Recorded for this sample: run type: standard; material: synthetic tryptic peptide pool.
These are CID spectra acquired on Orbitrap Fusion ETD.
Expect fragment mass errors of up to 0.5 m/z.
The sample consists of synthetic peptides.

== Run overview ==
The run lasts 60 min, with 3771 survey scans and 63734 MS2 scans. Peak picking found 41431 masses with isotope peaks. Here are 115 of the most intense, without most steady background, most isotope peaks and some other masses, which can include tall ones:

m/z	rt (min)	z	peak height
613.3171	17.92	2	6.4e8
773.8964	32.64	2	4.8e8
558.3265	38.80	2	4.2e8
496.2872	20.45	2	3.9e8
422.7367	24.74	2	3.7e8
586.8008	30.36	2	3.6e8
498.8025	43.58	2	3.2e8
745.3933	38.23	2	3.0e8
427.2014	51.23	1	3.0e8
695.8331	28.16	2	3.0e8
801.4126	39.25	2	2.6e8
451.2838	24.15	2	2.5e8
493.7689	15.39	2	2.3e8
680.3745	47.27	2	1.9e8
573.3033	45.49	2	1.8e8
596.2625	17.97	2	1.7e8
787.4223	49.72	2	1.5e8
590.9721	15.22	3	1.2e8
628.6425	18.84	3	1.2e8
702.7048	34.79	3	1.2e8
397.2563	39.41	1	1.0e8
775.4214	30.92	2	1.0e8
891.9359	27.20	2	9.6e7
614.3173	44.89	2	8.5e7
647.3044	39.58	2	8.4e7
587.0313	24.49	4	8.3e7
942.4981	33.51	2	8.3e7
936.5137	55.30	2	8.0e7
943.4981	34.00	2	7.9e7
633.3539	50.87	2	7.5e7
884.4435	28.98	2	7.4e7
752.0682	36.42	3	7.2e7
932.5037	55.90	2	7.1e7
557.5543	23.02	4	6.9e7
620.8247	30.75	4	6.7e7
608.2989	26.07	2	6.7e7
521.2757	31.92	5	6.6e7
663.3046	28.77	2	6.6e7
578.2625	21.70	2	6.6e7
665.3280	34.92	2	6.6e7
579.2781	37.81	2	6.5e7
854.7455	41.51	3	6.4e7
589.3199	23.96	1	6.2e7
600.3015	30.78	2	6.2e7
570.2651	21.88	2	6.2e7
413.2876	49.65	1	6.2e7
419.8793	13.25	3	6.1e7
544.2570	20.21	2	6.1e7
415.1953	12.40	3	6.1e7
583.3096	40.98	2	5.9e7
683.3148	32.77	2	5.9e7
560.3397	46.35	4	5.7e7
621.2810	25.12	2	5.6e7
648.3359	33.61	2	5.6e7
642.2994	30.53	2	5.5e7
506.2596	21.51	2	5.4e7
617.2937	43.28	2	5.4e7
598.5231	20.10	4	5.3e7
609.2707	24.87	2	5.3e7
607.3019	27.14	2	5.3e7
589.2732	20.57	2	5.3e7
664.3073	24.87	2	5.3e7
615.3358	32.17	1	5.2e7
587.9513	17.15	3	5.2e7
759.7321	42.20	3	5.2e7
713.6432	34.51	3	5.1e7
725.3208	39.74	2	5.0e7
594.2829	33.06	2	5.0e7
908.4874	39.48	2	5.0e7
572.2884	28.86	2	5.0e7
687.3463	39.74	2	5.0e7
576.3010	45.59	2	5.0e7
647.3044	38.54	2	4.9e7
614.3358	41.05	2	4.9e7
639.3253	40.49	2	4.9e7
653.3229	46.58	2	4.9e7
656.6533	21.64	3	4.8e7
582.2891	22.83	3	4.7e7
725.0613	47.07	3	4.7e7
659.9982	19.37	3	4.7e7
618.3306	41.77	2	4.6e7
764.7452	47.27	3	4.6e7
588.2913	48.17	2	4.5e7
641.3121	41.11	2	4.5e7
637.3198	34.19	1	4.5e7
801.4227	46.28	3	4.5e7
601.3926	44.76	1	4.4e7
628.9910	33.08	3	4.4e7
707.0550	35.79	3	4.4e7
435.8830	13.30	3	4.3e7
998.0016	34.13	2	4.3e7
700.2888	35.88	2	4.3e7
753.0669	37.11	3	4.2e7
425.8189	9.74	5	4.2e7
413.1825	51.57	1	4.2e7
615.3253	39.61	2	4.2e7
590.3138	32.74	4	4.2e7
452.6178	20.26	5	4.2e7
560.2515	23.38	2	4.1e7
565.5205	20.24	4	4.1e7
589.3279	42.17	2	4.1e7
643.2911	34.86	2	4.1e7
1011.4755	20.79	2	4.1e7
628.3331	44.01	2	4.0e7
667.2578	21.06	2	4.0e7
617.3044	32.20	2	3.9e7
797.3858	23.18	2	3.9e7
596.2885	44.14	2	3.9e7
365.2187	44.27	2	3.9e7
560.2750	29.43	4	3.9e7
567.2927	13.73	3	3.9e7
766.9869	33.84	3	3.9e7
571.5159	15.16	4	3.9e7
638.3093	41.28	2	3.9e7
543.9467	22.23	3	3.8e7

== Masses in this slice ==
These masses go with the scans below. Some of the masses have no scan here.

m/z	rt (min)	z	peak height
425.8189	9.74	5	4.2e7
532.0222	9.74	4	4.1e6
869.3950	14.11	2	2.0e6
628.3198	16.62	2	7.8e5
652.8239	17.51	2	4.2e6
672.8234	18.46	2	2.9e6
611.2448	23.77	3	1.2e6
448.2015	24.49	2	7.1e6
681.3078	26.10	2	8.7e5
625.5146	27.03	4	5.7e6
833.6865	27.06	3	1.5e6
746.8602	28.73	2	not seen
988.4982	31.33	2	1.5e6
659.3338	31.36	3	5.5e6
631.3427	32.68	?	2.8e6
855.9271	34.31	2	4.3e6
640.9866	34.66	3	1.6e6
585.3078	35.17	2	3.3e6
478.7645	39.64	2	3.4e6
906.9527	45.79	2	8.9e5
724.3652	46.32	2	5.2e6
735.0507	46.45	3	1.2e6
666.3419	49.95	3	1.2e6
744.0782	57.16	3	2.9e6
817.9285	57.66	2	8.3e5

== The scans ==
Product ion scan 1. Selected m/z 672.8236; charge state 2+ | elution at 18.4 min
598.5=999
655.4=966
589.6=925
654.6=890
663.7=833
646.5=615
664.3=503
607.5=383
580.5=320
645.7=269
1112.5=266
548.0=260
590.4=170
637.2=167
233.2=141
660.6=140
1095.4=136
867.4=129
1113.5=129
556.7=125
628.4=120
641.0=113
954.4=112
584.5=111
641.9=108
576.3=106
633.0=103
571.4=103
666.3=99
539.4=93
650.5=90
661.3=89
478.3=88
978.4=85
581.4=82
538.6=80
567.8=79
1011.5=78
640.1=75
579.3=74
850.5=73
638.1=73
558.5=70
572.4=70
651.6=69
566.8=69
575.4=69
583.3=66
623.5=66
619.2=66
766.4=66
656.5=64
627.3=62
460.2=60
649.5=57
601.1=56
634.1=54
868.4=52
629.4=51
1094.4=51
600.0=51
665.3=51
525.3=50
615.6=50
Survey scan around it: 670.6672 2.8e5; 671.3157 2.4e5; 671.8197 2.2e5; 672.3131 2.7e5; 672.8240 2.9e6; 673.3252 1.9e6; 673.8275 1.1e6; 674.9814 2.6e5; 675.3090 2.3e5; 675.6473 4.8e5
Best candidate: QTHPTNSTSGTTL (prob. 99%)
Identified fragments: precursor-H2O++ at 663.7; b12++ at 607.5; b11 at 1112.5; y2 at 233.2; b11-NH3 at 1095.4; b8 at 867.4; b11 iso1 at 1113.5; b11++ at 556.7; b9 at 954.4; y7 at 666.3; b6-H2O at 661.3; y5 at 478.3; y10 at 978.4; b10 at 1011.5; y6 at 579.3; b8-NH3 at 850.5; y11++ at 558.5; b7 at 766.4; y5-H2O at 460.2; b8 iso1 at 868.4; b11-H2O at 1094.4

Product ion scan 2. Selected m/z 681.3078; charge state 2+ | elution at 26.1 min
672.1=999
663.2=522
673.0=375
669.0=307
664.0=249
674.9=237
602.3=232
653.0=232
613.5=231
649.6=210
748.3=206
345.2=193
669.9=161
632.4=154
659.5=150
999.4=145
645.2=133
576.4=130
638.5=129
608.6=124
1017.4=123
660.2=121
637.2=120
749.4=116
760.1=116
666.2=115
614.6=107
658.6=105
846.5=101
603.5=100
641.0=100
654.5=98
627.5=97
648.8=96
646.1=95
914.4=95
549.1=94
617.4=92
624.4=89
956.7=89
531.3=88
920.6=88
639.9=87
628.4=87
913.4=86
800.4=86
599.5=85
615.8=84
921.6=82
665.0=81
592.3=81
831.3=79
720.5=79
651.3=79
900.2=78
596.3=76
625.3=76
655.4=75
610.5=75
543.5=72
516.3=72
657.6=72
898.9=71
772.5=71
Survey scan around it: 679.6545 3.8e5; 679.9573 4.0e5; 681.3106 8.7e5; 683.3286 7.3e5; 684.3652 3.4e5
Best candidate: DEDDDGIASVPTK (prob. 80%)
Identified fragments: precursor-H2O++ at 672.1; y6 at 602.3; y3 at 345.2; b10-H2O at 999.4; b10 at 1017.4; b7 at 760.1; y6 iso1 at 603.5; y5 at 531.3; b8 at 831.3; b9-H2O at 900.2; y8 at 772.5

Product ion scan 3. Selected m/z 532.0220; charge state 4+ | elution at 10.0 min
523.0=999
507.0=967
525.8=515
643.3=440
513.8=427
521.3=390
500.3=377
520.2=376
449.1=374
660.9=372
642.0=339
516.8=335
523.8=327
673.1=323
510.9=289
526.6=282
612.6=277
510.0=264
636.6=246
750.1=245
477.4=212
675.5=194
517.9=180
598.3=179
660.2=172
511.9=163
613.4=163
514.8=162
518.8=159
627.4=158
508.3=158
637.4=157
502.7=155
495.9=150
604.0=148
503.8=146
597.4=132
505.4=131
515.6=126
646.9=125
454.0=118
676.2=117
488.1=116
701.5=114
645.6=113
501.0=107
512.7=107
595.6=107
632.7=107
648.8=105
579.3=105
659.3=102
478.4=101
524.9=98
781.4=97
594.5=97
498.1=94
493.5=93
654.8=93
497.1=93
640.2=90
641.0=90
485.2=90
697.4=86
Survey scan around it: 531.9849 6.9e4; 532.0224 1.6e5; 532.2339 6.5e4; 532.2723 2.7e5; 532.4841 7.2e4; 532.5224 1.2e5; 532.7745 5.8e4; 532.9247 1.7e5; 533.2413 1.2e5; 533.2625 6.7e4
Best candidate: TPGRQSPGPGHRSPDSGHVAK (prob. 99%)
Identified fragments: y19+++ at 643.3; y13+++ or y9++ at 449.1; y13++ at 673.1; y15++ at 750.1; y6 at 598.3; b6 at 627.4; y14++ at 701.5; b8 at 781.4

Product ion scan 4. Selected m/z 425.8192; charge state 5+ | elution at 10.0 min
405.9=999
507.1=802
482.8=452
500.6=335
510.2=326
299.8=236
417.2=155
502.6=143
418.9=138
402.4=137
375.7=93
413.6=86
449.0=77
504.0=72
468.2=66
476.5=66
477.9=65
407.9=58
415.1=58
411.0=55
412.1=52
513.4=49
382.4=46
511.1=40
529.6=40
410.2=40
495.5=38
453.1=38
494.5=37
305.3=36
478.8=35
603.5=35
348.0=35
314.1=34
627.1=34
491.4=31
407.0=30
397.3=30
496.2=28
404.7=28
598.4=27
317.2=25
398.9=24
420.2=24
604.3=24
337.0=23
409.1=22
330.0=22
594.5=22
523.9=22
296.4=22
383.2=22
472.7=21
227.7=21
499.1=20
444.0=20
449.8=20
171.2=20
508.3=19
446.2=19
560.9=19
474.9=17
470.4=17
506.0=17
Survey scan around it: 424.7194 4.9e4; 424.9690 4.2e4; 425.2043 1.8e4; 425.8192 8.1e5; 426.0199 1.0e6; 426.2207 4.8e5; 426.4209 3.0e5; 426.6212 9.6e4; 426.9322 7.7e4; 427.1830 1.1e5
Best candidate: TPGRQSPGPGHRSPDSGHVAK (prob. 98%)
Identified fragments: y8++ at 405.9; y15+++ at 500.6; b15+++ at 510.2; y6++ at 299.8; y6 at 598.4; y3 at 317.2

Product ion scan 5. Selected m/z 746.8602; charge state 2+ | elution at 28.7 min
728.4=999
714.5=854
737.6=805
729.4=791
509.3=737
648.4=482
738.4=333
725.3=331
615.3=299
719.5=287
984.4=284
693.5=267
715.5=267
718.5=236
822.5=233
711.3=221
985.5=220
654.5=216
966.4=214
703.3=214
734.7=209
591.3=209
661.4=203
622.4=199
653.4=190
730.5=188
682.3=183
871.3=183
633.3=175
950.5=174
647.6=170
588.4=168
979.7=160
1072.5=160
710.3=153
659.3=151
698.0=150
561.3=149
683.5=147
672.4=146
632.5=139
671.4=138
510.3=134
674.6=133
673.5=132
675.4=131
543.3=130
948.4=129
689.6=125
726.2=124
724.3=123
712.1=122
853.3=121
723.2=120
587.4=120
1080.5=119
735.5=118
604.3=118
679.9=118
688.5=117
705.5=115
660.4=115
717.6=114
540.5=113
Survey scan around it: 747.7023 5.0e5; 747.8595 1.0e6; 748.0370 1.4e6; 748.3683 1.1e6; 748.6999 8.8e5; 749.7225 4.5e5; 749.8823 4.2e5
Best candidate: SGFESYEALPQHK (prob. 99%)
Identified fragments: precursor-H2O++ at 737.6; y4 at 509.3; b9 at 984.4; y6 at 693.5; y7 at 822.5; y8 at 985.5; b9-H2O at 966.4; y5 at 622.4; b8 at 871.3; y9 at 1072.5; b6 at 671.4; y4 iso1 at 510.3

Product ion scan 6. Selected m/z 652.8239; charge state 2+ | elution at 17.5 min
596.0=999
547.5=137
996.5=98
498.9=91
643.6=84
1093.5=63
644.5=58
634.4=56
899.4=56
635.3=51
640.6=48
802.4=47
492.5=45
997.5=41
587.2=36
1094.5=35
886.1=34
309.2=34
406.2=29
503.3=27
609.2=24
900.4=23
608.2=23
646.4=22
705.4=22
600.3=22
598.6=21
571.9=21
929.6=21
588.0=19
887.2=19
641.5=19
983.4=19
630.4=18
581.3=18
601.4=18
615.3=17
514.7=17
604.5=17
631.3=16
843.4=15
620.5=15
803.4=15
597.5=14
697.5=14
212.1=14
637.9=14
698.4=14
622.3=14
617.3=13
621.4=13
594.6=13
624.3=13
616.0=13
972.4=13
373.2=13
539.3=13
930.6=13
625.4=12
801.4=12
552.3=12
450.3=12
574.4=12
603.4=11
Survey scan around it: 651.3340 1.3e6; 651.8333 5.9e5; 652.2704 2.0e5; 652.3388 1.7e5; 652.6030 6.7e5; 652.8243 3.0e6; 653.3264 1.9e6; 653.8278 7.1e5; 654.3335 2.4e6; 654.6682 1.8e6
Best candidate: GGPPPPPPPPHNSG (prob. 99%)
Identified fragments: y12++ at 596.0; y11++ at 547.5; y10 at 996.5; y10++ at 498.9; precursor-H2O++ at 643.6; y11 at 1093.5; y9 at 899.4; y8 at 802.4; y10 iso1 at 997.5; y11 iso1 at 1094.5; b4 at 309.2; b5 at 406.2; b6 at 503.3; y9 iso1 at 900.4; y6 at 608.2; y7 at 705.4; b7 at 600.3; y8 iso1 at 803.4

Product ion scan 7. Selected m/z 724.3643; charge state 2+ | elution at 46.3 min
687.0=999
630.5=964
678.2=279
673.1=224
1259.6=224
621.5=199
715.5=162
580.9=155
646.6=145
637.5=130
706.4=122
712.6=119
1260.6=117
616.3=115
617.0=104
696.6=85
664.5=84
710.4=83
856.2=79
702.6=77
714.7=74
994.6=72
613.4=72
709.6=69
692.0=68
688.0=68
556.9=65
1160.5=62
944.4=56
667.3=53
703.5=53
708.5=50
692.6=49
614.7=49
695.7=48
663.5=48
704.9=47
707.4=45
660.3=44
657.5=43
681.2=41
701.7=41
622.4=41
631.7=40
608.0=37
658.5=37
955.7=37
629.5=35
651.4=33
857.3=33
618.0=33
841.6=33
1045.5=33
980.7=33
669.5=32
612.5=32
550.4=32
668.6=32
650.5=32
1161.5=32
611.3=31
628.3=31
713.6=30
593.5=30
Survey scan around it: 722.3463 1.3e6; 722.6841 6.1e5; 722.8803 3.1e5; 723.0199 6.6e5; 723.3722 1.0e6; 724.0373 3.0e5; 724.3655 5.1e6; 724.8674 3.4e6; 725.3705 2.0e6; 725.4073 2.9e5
Best candidate: FHPSIQSFTDVIG (prob. 99%)
Identified fragments: b12++ at 687.0; b11++ at 630.5; b11 at 1259.6; precursor-H2O++ at 715.5; b10++ at 580.9; b11 iso1 at 1260.6; b6 at 710.4; b10 at 1160.5; b8 at 944.4; y6 at 651.4; b9 at 1045.5; b10 iso1 at 1161.5

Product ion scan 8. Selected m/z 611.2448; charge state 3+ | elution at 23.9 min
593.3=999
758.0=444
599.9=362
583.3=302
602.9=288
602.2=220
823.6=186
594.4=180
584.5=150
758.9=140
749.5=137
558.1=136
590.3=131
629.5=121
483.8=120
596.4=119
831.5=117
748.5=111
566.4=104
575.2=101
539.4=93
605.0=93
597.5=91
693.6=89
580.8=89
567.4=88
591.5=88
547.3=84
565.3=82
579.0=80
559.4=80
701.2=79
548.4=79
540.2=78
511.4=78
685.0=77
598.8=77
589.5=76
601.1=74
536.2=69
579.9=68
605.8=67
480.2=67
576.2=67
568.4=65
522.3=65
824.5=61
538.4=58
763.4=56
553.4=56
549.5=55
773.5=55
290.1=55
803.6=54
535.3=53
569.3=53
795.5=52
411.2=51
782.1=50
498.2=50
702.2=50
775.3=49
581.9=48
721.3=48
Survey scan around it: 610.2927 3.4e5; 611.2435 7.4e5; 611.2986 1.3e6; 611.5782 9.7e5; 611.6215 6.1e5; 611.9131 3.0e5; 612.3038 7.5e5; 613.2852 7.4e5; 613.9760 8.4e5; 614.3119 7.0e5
Best candidate: WMEQYQHQPM(+15.99)ADDH (prob. 99%)
Identified fragments: y12++ at 758.0; y13++ at 823.6; y10++ at 629.5; y8++ at 483.8; b8++ at 566.4; b4 at 575.2; y11++ at 693.6; y6 at 701.2; a2 at 290.1

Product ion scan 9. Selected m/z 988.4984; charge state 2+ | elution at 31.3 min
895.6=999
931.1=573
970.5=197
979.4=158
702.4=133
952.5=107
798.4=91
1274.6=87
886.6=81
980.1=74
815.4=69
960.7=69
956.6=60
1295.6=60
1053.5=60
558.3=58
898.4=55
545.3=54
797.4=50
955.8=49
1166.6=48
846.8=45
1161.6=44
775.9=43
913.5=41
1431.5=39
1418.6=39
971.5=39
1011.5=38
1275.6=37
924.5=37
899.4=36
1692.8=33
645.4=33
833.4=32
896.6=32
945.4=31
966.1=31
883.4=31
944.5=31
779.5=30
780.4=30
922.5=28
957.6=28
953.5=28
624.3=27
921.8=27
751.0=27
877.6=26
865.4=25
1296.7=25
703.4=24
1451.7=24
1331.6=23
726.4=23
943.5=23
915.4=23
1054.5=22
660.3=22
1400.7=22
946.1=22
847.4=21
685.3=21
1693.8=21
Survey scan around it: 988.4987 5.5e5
Best candidate: PPWGSGVELTHLGSPSAQR (prob. 90%)
Identified fragments: y18-H2O++ at 931.1; precursor-H2O++ at 979.4; y7 at 702.4; y9 at 952.5; y8-NH3 or y16++ at 798.4; b12 at 1274.6; y8 at 815.4; y12 at 1295.6; y10 at 1053.5; y5 at 558.3; y8-H2O at 797.4; y11 at 1166.6; b11 at 1161.6; b14 at 1418.6; b12 iso1 at 1275.6; y6 at 645.4; y9 iso1 at 953.5; y12 iso1 at 1296.7; y7 iso1 at 703.4; y14 at 1451.7; b13 at 1331.6; y14++ at 726.4; y10 iso1 at 1054.5; b14-H2O at 1400.7; y7-NH3 at 685.3

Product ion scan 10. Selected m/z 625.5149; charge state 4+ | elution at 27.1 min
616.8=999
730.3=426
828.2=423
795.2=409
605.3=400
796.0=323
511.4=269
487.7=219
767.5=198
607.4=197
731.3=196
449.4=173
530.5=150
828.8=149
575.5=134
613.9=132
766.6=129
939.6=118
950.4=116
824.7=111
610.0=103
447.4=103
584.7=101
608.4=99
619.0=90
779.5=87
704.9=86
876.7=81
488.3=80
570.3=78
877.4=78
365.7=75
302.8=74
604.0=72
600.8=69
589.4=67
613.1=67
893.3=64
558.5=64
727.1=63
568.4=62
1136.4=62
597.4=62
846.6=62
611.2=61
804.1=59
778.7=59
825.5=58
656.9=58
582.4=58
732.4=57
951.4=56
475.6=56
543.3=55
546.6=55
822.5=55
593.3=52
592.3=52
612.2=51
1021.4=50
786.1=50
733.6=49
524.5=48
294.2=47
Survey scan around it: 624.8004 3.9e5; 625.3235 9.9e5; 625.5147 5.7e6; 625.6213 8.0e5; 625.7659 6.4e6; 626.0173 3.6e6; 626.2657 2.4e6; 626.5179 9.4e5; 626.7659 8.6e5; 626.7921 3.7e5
Best candidate: QATSPHWSTHTEDAGYC(+57.02)M(+15.99)EFK (prob. 99%)
Identified fragments: y5 at 730.3; b15-H2O++ or b15-NH3++ at 795.2; b6-NH3 at 605.3; y8++ or b14-H2O+++ at 511.4; y19+++ at 767.5; y5 iso1 at 731.3; b14-H2O++ at 766.6; y15++ at 939.6; y7 at 950.4; y6++ at 447.4; y17+++ at 704.9; y4 at 570.3; b8-H2O at 877.4; y5++ at 365.7; y6 at 893.3; y9 at 1136.4; y14++ at 846.6; b15++ at 804.1; y7 iso1 at 951.4; y8 at 1021.4; y2 at 294.2

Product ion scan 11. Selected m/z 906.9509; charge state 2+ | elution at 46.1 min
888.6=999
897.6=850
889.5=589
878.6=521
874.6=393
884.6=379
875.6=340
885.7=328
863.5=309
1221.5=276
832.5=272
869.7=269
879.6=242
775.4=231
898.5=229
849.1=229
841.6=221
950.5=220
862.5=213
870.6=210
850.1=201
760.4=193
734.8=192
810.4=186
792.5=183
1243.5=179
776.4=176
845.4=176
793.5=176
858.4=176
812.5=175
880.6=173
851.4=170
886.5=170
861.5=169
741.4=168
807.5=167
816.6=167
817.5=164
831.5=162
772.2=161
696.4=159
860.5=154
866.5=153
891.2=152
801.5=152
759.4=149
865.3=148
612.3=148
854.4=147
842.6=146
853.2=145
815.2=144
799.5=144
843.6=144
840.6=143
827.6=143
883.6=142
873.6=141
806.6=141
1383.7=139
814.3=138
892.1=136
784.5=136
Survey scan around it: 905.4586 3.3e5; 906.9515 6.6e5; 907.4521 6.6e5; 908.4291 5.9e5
Best candidate: NDWHGGAIVSALSQTGSL (prob. 50%)
Identified fragments: precursor-H2O++ at 897.6; y9 at 863.5; b12 at 1221.5; b9 at 950.5; y16++ at 792.5; y9-H2O at 845.4; y8-NH3 at 759.4

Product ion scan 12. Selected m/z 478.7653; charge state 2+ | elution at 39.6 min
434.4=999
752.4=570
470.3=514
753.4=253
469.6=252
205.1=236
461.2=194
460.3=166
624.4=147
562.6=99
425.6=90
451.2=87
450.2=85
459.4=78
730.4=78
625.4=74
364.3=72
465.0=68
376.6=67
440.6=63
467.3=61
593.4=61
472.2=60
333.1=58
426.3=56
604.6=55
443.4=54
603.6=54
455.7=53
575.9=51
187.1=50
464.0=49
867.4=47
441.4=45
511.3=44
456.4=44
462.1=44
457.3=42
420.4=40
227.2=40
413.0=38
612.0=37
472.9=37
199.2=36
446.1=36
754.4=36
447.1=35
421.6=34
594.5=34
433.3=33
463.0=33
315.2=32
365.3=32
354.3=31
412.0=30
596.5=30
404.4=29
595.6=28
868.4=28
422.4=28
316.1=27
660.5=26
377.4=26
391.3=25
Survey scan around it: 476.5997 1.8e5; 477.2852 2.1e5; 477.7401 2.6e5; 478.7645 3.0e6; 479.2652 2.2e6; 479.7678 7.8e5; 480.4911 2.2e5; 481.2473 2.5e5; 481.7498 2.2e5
Best candidate: ILHFLQDA (prob. 99%)
Identified fragments: b7++ at 434.4; b6 at 752.4; b6 iso1 at 753.4; precursor-H2O++ at 469.6; y2 at 205.1; b5 at 624.4; y6 at 730.4; b5 iso1 at 625.4; b3 at 364.3; y3 at 333.1; y2-H2O at 187.1; b7 at 867.4; b4 at 511.3; b2 at 227.2; a2 at 199.2; y4 at 446.1; y3-H2O at 315.2; b7 iso1 at 868.4

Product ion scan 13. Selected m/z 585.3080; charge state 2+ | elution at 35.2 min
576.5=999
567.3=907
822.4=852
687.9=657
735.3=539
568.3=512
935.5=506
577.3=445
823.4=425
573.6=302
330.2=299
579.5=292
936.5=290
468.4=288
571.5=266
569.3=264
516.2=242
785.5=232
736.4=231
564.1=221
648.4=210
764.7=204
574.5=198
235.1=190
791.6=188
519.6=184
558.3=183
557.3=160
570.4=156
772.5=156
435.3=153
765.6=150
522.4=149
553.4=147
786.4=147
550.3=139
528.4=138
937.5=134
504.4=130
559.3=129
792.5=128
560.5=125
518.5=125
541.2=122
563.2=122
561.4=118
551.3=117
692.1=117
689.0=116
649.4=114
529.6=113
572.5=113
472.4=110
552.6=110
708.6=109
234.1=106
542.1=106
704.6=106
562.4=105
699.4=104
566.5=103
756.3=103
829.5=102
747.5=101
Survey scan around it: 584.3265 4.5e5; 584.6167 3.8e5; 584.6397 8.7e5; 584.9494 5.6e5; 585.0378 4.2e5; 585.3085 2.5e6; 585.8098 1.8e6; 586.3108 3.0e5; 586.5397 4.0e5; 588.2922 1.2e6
Best candidate: FSISSSDLVSK (prob. 99%)
Identified fragments: precursor-H2O++ at 576.5; y8 at 822.4; y7 at 735.3; y9 at 935.5; precursor-NH3++ at 577.3; y8 iso1 at 823.4; b3-H2O at 330.2; y9++ at 468.4; y7 iso1 at 736.4; y6 at 648.4; b2 at 235.1; b4 at 435.3; y6 iso1 at 649.4; y2 at 234.1

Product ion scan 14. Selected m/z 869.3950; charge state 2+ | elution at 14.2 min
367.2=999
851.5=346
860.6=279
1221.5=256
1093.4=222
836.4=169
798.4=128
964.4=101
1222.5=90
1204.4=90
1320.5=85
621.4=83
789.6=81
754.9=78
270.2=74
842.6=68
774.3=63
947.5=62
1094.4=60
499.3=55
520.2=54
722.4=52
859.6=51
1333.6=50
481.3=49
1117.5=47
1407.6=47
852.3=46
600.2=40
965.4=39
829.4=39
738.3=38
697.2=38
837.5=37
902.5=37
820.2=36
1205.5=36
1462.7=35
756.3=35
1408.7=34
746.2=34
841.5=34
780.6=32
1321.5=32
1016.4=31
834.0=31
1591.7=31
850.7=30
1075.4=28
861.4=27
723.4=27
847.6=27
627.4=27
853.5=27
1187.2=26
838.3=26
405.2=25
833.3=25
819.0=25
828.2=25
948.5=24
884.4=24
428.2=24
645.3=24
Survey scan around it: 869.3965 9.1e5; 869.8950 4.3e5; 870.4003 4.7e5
Best candidate: AASTSVQEQNTTDEEK (prob. 99%)
Identified fragments: precursor-H2O++ at 860.6; y10 at 1221.5; y9 at 1093.4; y7 at 836.4; y14++ at 798.4; y8 at 964.4; y10 iso1 at 1222.5; y10-NH3 at 1204.4; y11 at 1320.5; y5 at 621.4; y13++ at 754.9; b8 at 774.3; y9 iso1 at 1094.4; b6-H2O at 499.3; y4 at 520.2; y6 at 722.4; b13 at 1333.6; b11 at 1117.5; y12 at 1407.6; y8 iso1 at 965.4; y7 iso1 at 837.5; b9 at 902.5; y10-NH3 iso1 at 1205.5; b14 at 1462.7; b8-H2O at 756.3; y12 iso1 at 1408.7; y11 iso1 at 1321.5; b10 at 1016.4; y15++ at 834.0; b15 at 1591.7; y9-H2O at 1075.4; y6 iso1 at 723.4; b7-H2O at 627.4; y3 at 405.2; b9-H2O at 884.4; b7 at 645.3

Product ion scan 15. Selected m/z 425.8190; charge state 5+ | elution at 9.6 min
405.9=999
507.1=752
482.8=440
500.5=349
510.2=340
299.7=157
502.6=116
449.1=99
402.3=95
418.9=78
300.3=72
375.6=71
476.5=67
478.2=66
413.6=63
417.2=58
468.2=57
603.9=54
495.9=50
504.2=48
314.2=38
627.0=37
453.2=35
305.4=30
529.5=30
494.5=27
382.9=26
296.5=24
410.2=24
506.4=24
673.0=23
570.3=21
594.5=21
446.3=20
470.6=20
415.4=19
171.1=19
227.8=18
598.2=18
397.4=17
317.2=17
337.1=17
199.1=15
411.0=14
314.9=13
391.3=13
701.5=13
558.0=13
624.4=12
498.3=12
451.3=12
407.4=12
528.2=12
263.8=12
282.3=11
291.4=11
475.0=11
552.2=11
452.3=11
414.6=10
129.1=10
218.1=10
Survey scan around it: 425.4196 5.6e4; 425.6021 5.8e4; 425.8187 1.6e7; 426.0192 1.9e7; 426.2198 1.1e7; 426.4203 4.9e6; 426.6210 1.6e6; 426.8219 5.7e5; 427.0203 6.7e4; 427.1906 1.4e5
Same precursor as scan 4 and at about the same time. Recurring here: that scan's b15+++, y6++, y8++ and y15+++.
Best candidate: TPGRQSPGPGHRSPDSGHVAK (prob. 99%)
Identified fragments: y8++ at 405.9; y15+++ at 500.5; b15+++ at 510.2; y6++ at 299.7; y13+++ or y9++ at 449.1; b6++ at 314.2; y13++ at 673.0

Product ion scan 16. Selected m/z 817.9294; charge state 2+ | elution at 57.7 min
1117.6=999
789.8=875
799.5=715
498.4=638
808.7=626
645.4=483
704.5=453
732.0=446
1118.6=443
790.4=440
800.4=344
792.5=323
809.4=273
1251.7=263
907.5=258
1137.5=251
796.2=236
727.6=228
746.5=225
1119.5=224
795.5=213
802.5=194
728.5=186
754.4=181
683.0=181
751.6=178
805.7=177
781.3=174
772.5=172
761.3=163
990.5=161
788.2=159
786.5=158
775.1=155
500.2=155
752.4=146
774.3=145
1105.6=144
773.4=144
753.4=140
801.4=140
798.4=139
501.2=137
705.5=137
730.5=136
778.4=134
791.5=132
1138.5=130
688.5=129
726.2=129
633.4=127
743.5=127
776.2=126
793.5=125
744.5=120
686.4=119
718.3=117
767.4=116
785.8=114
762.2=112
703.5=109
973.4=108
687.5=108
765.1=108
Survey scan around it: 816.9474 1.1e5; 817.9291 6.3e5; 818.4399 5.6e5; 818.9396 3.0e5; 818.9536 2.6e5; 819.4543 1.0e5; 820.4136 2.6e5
Best candidate: TASSGNPLDFFPILR (prob. 99%)
Identified fragments: y9 at 1117.6; y4 at 498.4; precursor-H2O++ at 808.7; y5 at 645.4; y13++ at 732.0; y9 iso1 at 1118.6; y6 at 792.5; y7 at 907.5; b11 at 1137.5; b10 at 990.5; b6-H2O at 500.2; b11 iso1 at 1138.5; y12++ at 688.5; y6 iso1 at 793.5; y14++ at 767.4; b10-NH3 at 973.4

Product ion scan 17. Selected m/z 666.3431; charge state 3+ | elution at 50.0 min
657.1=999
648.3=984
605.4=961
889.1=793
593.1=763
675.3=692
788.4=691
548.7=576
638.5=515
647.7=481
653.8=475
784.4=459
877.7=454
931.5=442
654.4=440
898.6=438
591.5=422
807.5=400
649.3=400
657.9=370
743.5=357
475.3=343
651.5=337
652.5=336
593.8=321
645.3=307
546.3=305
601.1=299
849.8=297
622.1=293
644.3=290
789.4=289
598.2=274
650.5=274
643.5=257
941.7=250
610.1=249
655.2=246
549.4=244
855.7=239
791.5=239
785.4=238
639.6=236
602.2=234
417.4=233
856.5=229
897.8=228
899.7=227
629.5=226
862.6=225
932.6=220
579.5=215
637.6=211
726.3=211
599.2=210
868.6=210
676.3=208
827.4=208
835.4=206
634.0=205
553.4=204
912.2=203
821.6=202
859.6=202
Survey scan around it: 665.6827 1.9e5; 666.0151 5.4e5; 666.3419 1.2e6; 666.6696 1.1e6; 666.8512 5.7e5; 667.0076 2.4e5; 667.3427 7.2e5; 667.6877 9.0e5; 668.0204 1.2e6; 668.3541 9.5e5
Best candidate: PAATHQDIDFLIEEIER (prob. 90%)
Identified fragments: b11++ at 605.4; y5 at 675.3; y6 at 788.4; b10++ at 548.7; b9++ at 475.3; y4 at 546.3; y6 iso1 at 789.4; y5 iso1 at 676.3; b16++ at 912.2

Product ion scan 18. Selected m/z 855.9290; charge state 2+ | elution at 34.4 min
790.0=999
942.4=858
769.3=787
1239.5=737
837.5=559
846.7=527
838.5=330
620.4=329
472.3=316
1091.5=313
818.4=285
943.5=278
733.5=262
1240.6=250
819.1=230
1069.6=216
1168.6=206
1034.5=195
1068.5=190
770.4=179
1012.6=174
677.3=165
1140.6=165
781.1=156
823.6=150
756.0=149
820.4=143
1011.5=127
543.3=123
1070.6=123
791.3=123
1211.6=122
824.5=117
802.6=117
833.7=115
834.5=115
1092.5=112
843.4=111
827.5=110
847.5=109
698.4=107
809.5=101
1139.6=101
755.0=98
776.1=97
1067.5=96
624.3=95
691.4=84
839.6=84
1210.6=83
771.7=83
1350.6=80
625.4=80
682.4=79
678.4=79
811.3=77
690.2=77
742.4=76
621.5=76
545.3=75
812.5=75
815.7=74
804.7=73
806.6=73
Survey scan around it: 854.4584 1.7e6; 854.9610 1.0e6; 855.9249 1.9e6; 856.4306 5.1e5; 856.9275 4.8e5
Best candidate: SHPQGLGPPAPEAPELGG (prob. 99%)
Identified fragments: b16++ at 790.0; b10 at 942.4; y8 at 769.3; b13 at 1239.5; precursor-H2O++ at 846.7; b6 at 620.4; y5 at 472.3; y12 at 1091.5; b10 iso1 at 943.5; b13 iso1 at 1240.6; b12 at 1168.6; y11 at 1034.5; y8 iso1 at 770.4; b7 at 677.3; a12 at 1140.6; a11 at 1011.5; y6 at 543.3; a13 at 1211.6; y12 iso1 at 1092.5; a9 at 843.4; b7 iso1 at 678.4; b6 iso1 at 621.5

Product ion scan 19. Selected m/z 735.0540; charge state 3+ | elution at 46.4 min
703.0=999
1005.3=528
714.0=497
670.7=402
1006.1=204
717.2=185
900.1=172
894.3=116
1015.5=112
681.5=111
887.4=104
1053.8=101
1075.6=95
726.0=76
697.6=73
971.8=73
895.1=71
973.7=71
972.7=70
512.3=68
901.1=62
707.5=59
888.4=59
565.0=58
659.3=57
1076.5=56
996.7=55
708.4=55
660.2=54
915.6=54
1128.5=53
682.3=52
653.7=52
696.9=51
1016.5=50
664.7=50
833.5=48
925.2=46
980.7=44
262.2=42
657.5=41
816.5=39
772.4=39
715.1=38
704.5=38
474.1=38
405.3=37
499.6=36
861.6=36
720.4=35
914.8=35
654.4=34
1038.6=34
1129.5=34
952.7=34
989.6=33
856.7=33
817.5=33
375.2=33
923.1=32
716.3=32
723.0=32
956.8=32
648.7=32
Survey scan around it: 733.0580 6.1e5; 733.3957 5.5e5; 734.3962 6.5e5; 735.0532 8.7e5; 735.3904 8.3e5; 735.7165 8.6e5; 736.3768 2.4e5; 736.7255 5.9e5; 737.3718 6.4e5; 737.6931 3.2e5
Best candidate: PPPISLNNLELQDLM(+15.99)HISR (prob. 99%)
Identified fragments: y18+++ at 703.0; y17++ at 1005.3; y17+++ at 670.7; y15++ at 900.1; y8 at 1015.5; y7 at 887.4; y18++ at 1053.8; b10 at 1075.6; y4 at 512.3; y7 iso1 at 888.4; y5 at 659.3; b10 iso1 at 1076.5; y9 at 1128.5; y8 iso1 at 1016.5; b8 at 833.5; y2 at 262.2; b8-NH3 at 816.5; y6 at 772.4; b4 at 405.3; y9 iso1 at 1129.5; y3 at 375.2

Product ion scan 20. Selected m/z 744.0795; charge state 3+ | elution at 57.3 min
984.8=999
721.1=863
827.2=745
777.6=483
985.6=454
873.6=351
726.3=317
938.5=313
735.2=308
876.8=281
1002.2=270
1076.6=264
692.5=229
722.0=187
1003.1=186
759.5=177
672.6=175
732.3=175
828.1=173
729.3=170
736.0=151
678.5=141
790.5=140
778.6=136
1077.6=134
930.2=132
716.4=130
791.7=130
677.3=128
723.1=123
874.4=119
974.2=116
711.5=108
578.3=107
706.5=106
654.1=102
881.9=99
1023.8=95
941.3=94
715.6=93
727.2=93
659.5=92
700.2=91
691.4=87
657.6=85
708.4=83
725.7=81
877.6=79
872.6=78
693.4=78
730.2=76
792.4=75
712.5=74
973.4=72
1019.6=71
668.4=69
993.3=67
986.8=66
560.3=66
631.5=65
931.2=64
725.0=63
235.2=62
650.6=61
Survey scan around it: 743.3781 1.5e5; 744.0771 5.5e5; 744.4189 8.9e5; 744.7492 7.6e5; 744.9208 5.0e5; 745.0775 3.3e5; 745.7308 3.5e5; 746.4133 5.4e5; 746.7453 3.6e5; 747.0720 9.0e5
Best candidate: unidentified

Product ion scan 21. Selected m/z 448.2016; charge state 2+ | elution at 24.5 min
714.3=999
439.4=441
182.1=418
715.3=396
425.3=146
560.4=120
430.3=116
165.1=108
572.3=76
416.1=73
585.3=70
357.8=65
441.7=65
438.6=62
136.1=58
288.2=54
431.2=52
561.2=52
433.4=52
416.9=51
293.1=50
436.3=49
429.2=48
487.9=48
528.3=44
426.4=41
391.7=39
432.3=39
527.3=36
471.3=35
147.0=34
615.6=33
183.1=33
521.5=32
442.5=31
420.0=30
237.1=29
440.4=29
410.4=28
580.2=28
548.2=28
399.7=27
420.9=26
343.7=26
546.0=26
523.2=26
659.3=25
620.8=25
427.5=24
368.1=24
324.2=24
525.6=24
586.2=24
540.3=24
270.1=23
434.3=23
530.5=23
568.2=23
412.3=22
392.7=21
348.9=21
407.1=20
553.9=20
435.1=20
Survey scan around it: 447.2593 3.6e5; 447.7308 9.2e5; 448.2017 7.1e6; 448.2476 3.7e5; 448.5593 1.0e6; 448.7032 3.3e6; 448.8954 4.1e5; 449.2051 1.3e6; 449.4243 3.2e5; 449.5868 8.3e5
Best candidate: VHSFGGEY (prob. 99%)
Identified fragments: b7 at 714.3; precursor-H2O++ at 439.4; y1 at 182.1; b7 iso1 at 715.3; y4 at 425.3; y1-NH3 at 165.1; y5 at 572.3; b6 at 585.3; Imm-Y at 136.1; b5 at 528.3; y4 iso1 at 426.4; b4 at 471.3; b2 at 237.1; y6 at 659.3; b3 at 324.2; b6 iso1 at 586.2; y4-H2O at 407.1

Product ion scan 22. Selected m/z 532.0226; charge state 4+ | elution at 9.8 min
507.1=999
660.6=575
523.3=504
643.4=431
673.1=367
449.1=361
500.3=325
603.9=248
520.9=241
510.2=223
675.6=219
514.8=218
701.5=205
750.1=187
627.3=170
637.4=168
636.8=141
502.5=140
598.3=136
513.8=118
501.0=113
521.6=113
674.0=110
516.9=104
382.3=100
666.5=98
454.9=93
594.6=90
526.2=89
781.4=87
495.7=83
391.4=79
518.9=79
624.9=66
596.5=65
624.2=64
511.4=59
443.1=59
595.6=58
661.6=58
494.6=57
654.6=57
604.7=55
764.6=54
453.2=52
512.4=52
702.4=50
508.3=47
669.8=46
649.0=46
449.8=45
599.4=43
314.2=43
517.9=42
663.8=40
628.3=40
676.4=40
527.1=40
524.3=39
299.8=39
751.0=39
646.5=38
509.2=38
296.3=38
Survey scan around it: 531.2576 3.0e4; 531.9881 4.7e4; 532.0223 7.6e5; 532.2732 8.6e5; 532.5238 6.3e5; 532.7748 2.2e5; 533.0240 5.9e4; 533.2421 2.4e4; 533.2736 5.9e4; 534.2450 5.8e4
Same neutral mass as scan 4, at another charge and at about the same time. Shared peaks include scan 4's b15+++, y6 and y15+++.
Best candidate: TPGRQSPGPGHRSPDSGHVAK (prob. 99%)
Identified fragments: b20+++ at 660.6; b5-NH3 or y16-H2O+++ at 523.3; y19+++ at 643.4; y13++ at 673.1; y13+++ or y9++ at 449.1; y15+++ at 500.3; b18+++ at 603.9; b15+++ at 510.2; y20+++ at 675.6; y14++ at 701.5; y15++ at 750.1; b6 at 627.3; y6 at 598.3; b8 at 781.4; y6 iso1 at 599.4; b6 iso1 at 628.3

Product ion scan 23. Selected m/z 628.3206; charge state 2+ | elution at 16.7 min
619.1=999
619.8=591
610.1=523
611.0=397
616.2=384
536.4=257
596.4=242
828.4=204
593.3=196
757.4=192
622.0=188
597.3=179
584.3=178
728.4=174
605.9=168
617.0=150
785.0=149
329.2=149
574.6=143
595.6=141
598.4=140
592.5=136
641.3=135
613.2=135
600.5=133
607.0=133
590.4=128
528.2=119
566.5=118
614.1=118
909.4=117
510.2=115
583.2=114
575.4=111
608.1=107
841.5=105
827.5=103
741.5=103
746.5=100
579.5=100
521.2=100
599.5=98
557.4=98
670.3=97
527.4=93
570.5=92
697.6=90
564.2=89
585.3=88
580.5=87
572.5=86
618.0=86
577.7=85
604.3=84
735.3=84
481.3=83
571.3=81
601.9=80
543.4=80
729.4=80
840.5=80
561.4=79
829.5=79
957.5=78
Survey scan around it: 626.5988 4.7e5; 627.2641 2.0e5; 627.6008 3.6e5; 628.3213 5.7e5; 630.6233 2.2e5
Best candidate: ALNEASGEHSLK (prob. 99%)
Identified fragments: precursor-H2O++ at 619.1; y10++ at 536.4; y8 at 828.4; y7 at 757.4; y5 at 613.2; b9 at 909.4; y6 at 670.3; b5-H2O at 481.3; y8 iso1 at 829.5; y9 at 957.5

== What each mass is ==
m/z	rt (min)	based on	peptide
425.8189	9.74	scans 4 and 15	TPGRQSPGPGHRSPDSGHVAK
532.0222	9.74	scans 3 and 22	TPGRQSPGPGHRSPDSGHVAK
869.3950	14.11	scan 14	AASTSVQEQNTTDEEK
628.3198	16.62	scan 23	ALNEASGEHSLK
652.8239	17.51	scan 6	GGPPPPPPPPHNSG
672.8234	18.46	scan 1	QTHPTNSTSGTTL
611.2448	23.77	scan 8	WMEQYQHQPM(+15.99)ADDH
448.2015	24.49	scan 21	VHSFGGEY
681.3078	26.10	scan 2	DEDDDGIASVPTK (uncertain)
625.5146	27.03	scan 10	QATSPHWSTHTEDAGYC(+57.02)M(+15.99)EFK
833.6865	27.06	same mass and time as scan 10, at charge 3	QATSPHWSTHTEDAGYC(+57.02)M(+15.99)EFK
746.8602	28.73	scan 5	SGFESYEALPQHK
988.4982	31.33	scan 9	PPWGSGVELTHLGSPSAQR
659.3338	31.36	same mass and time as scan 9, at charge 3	PPWGSGVELTHLGSPSAQR
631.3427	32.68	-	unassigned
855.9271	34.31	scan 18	SHPQGLGPPAPEAPELGG
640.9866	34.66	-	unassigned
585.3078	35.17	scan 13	FSISSSDLVSK
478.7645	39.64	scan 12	ILHFLQDA
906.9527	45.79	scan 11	NDWHGGAIVSALSQTGSL (only a guess)
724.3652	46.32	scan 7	FHPSIQSFTDVIG
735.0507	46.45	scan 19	PPPISLNNLELQDLM(+15.99)HISR
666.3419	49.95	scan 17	PAATHQDIDFLIEEIER
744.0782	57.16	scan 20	unassigned
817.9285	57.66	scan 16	TASSGNPLDFFPILR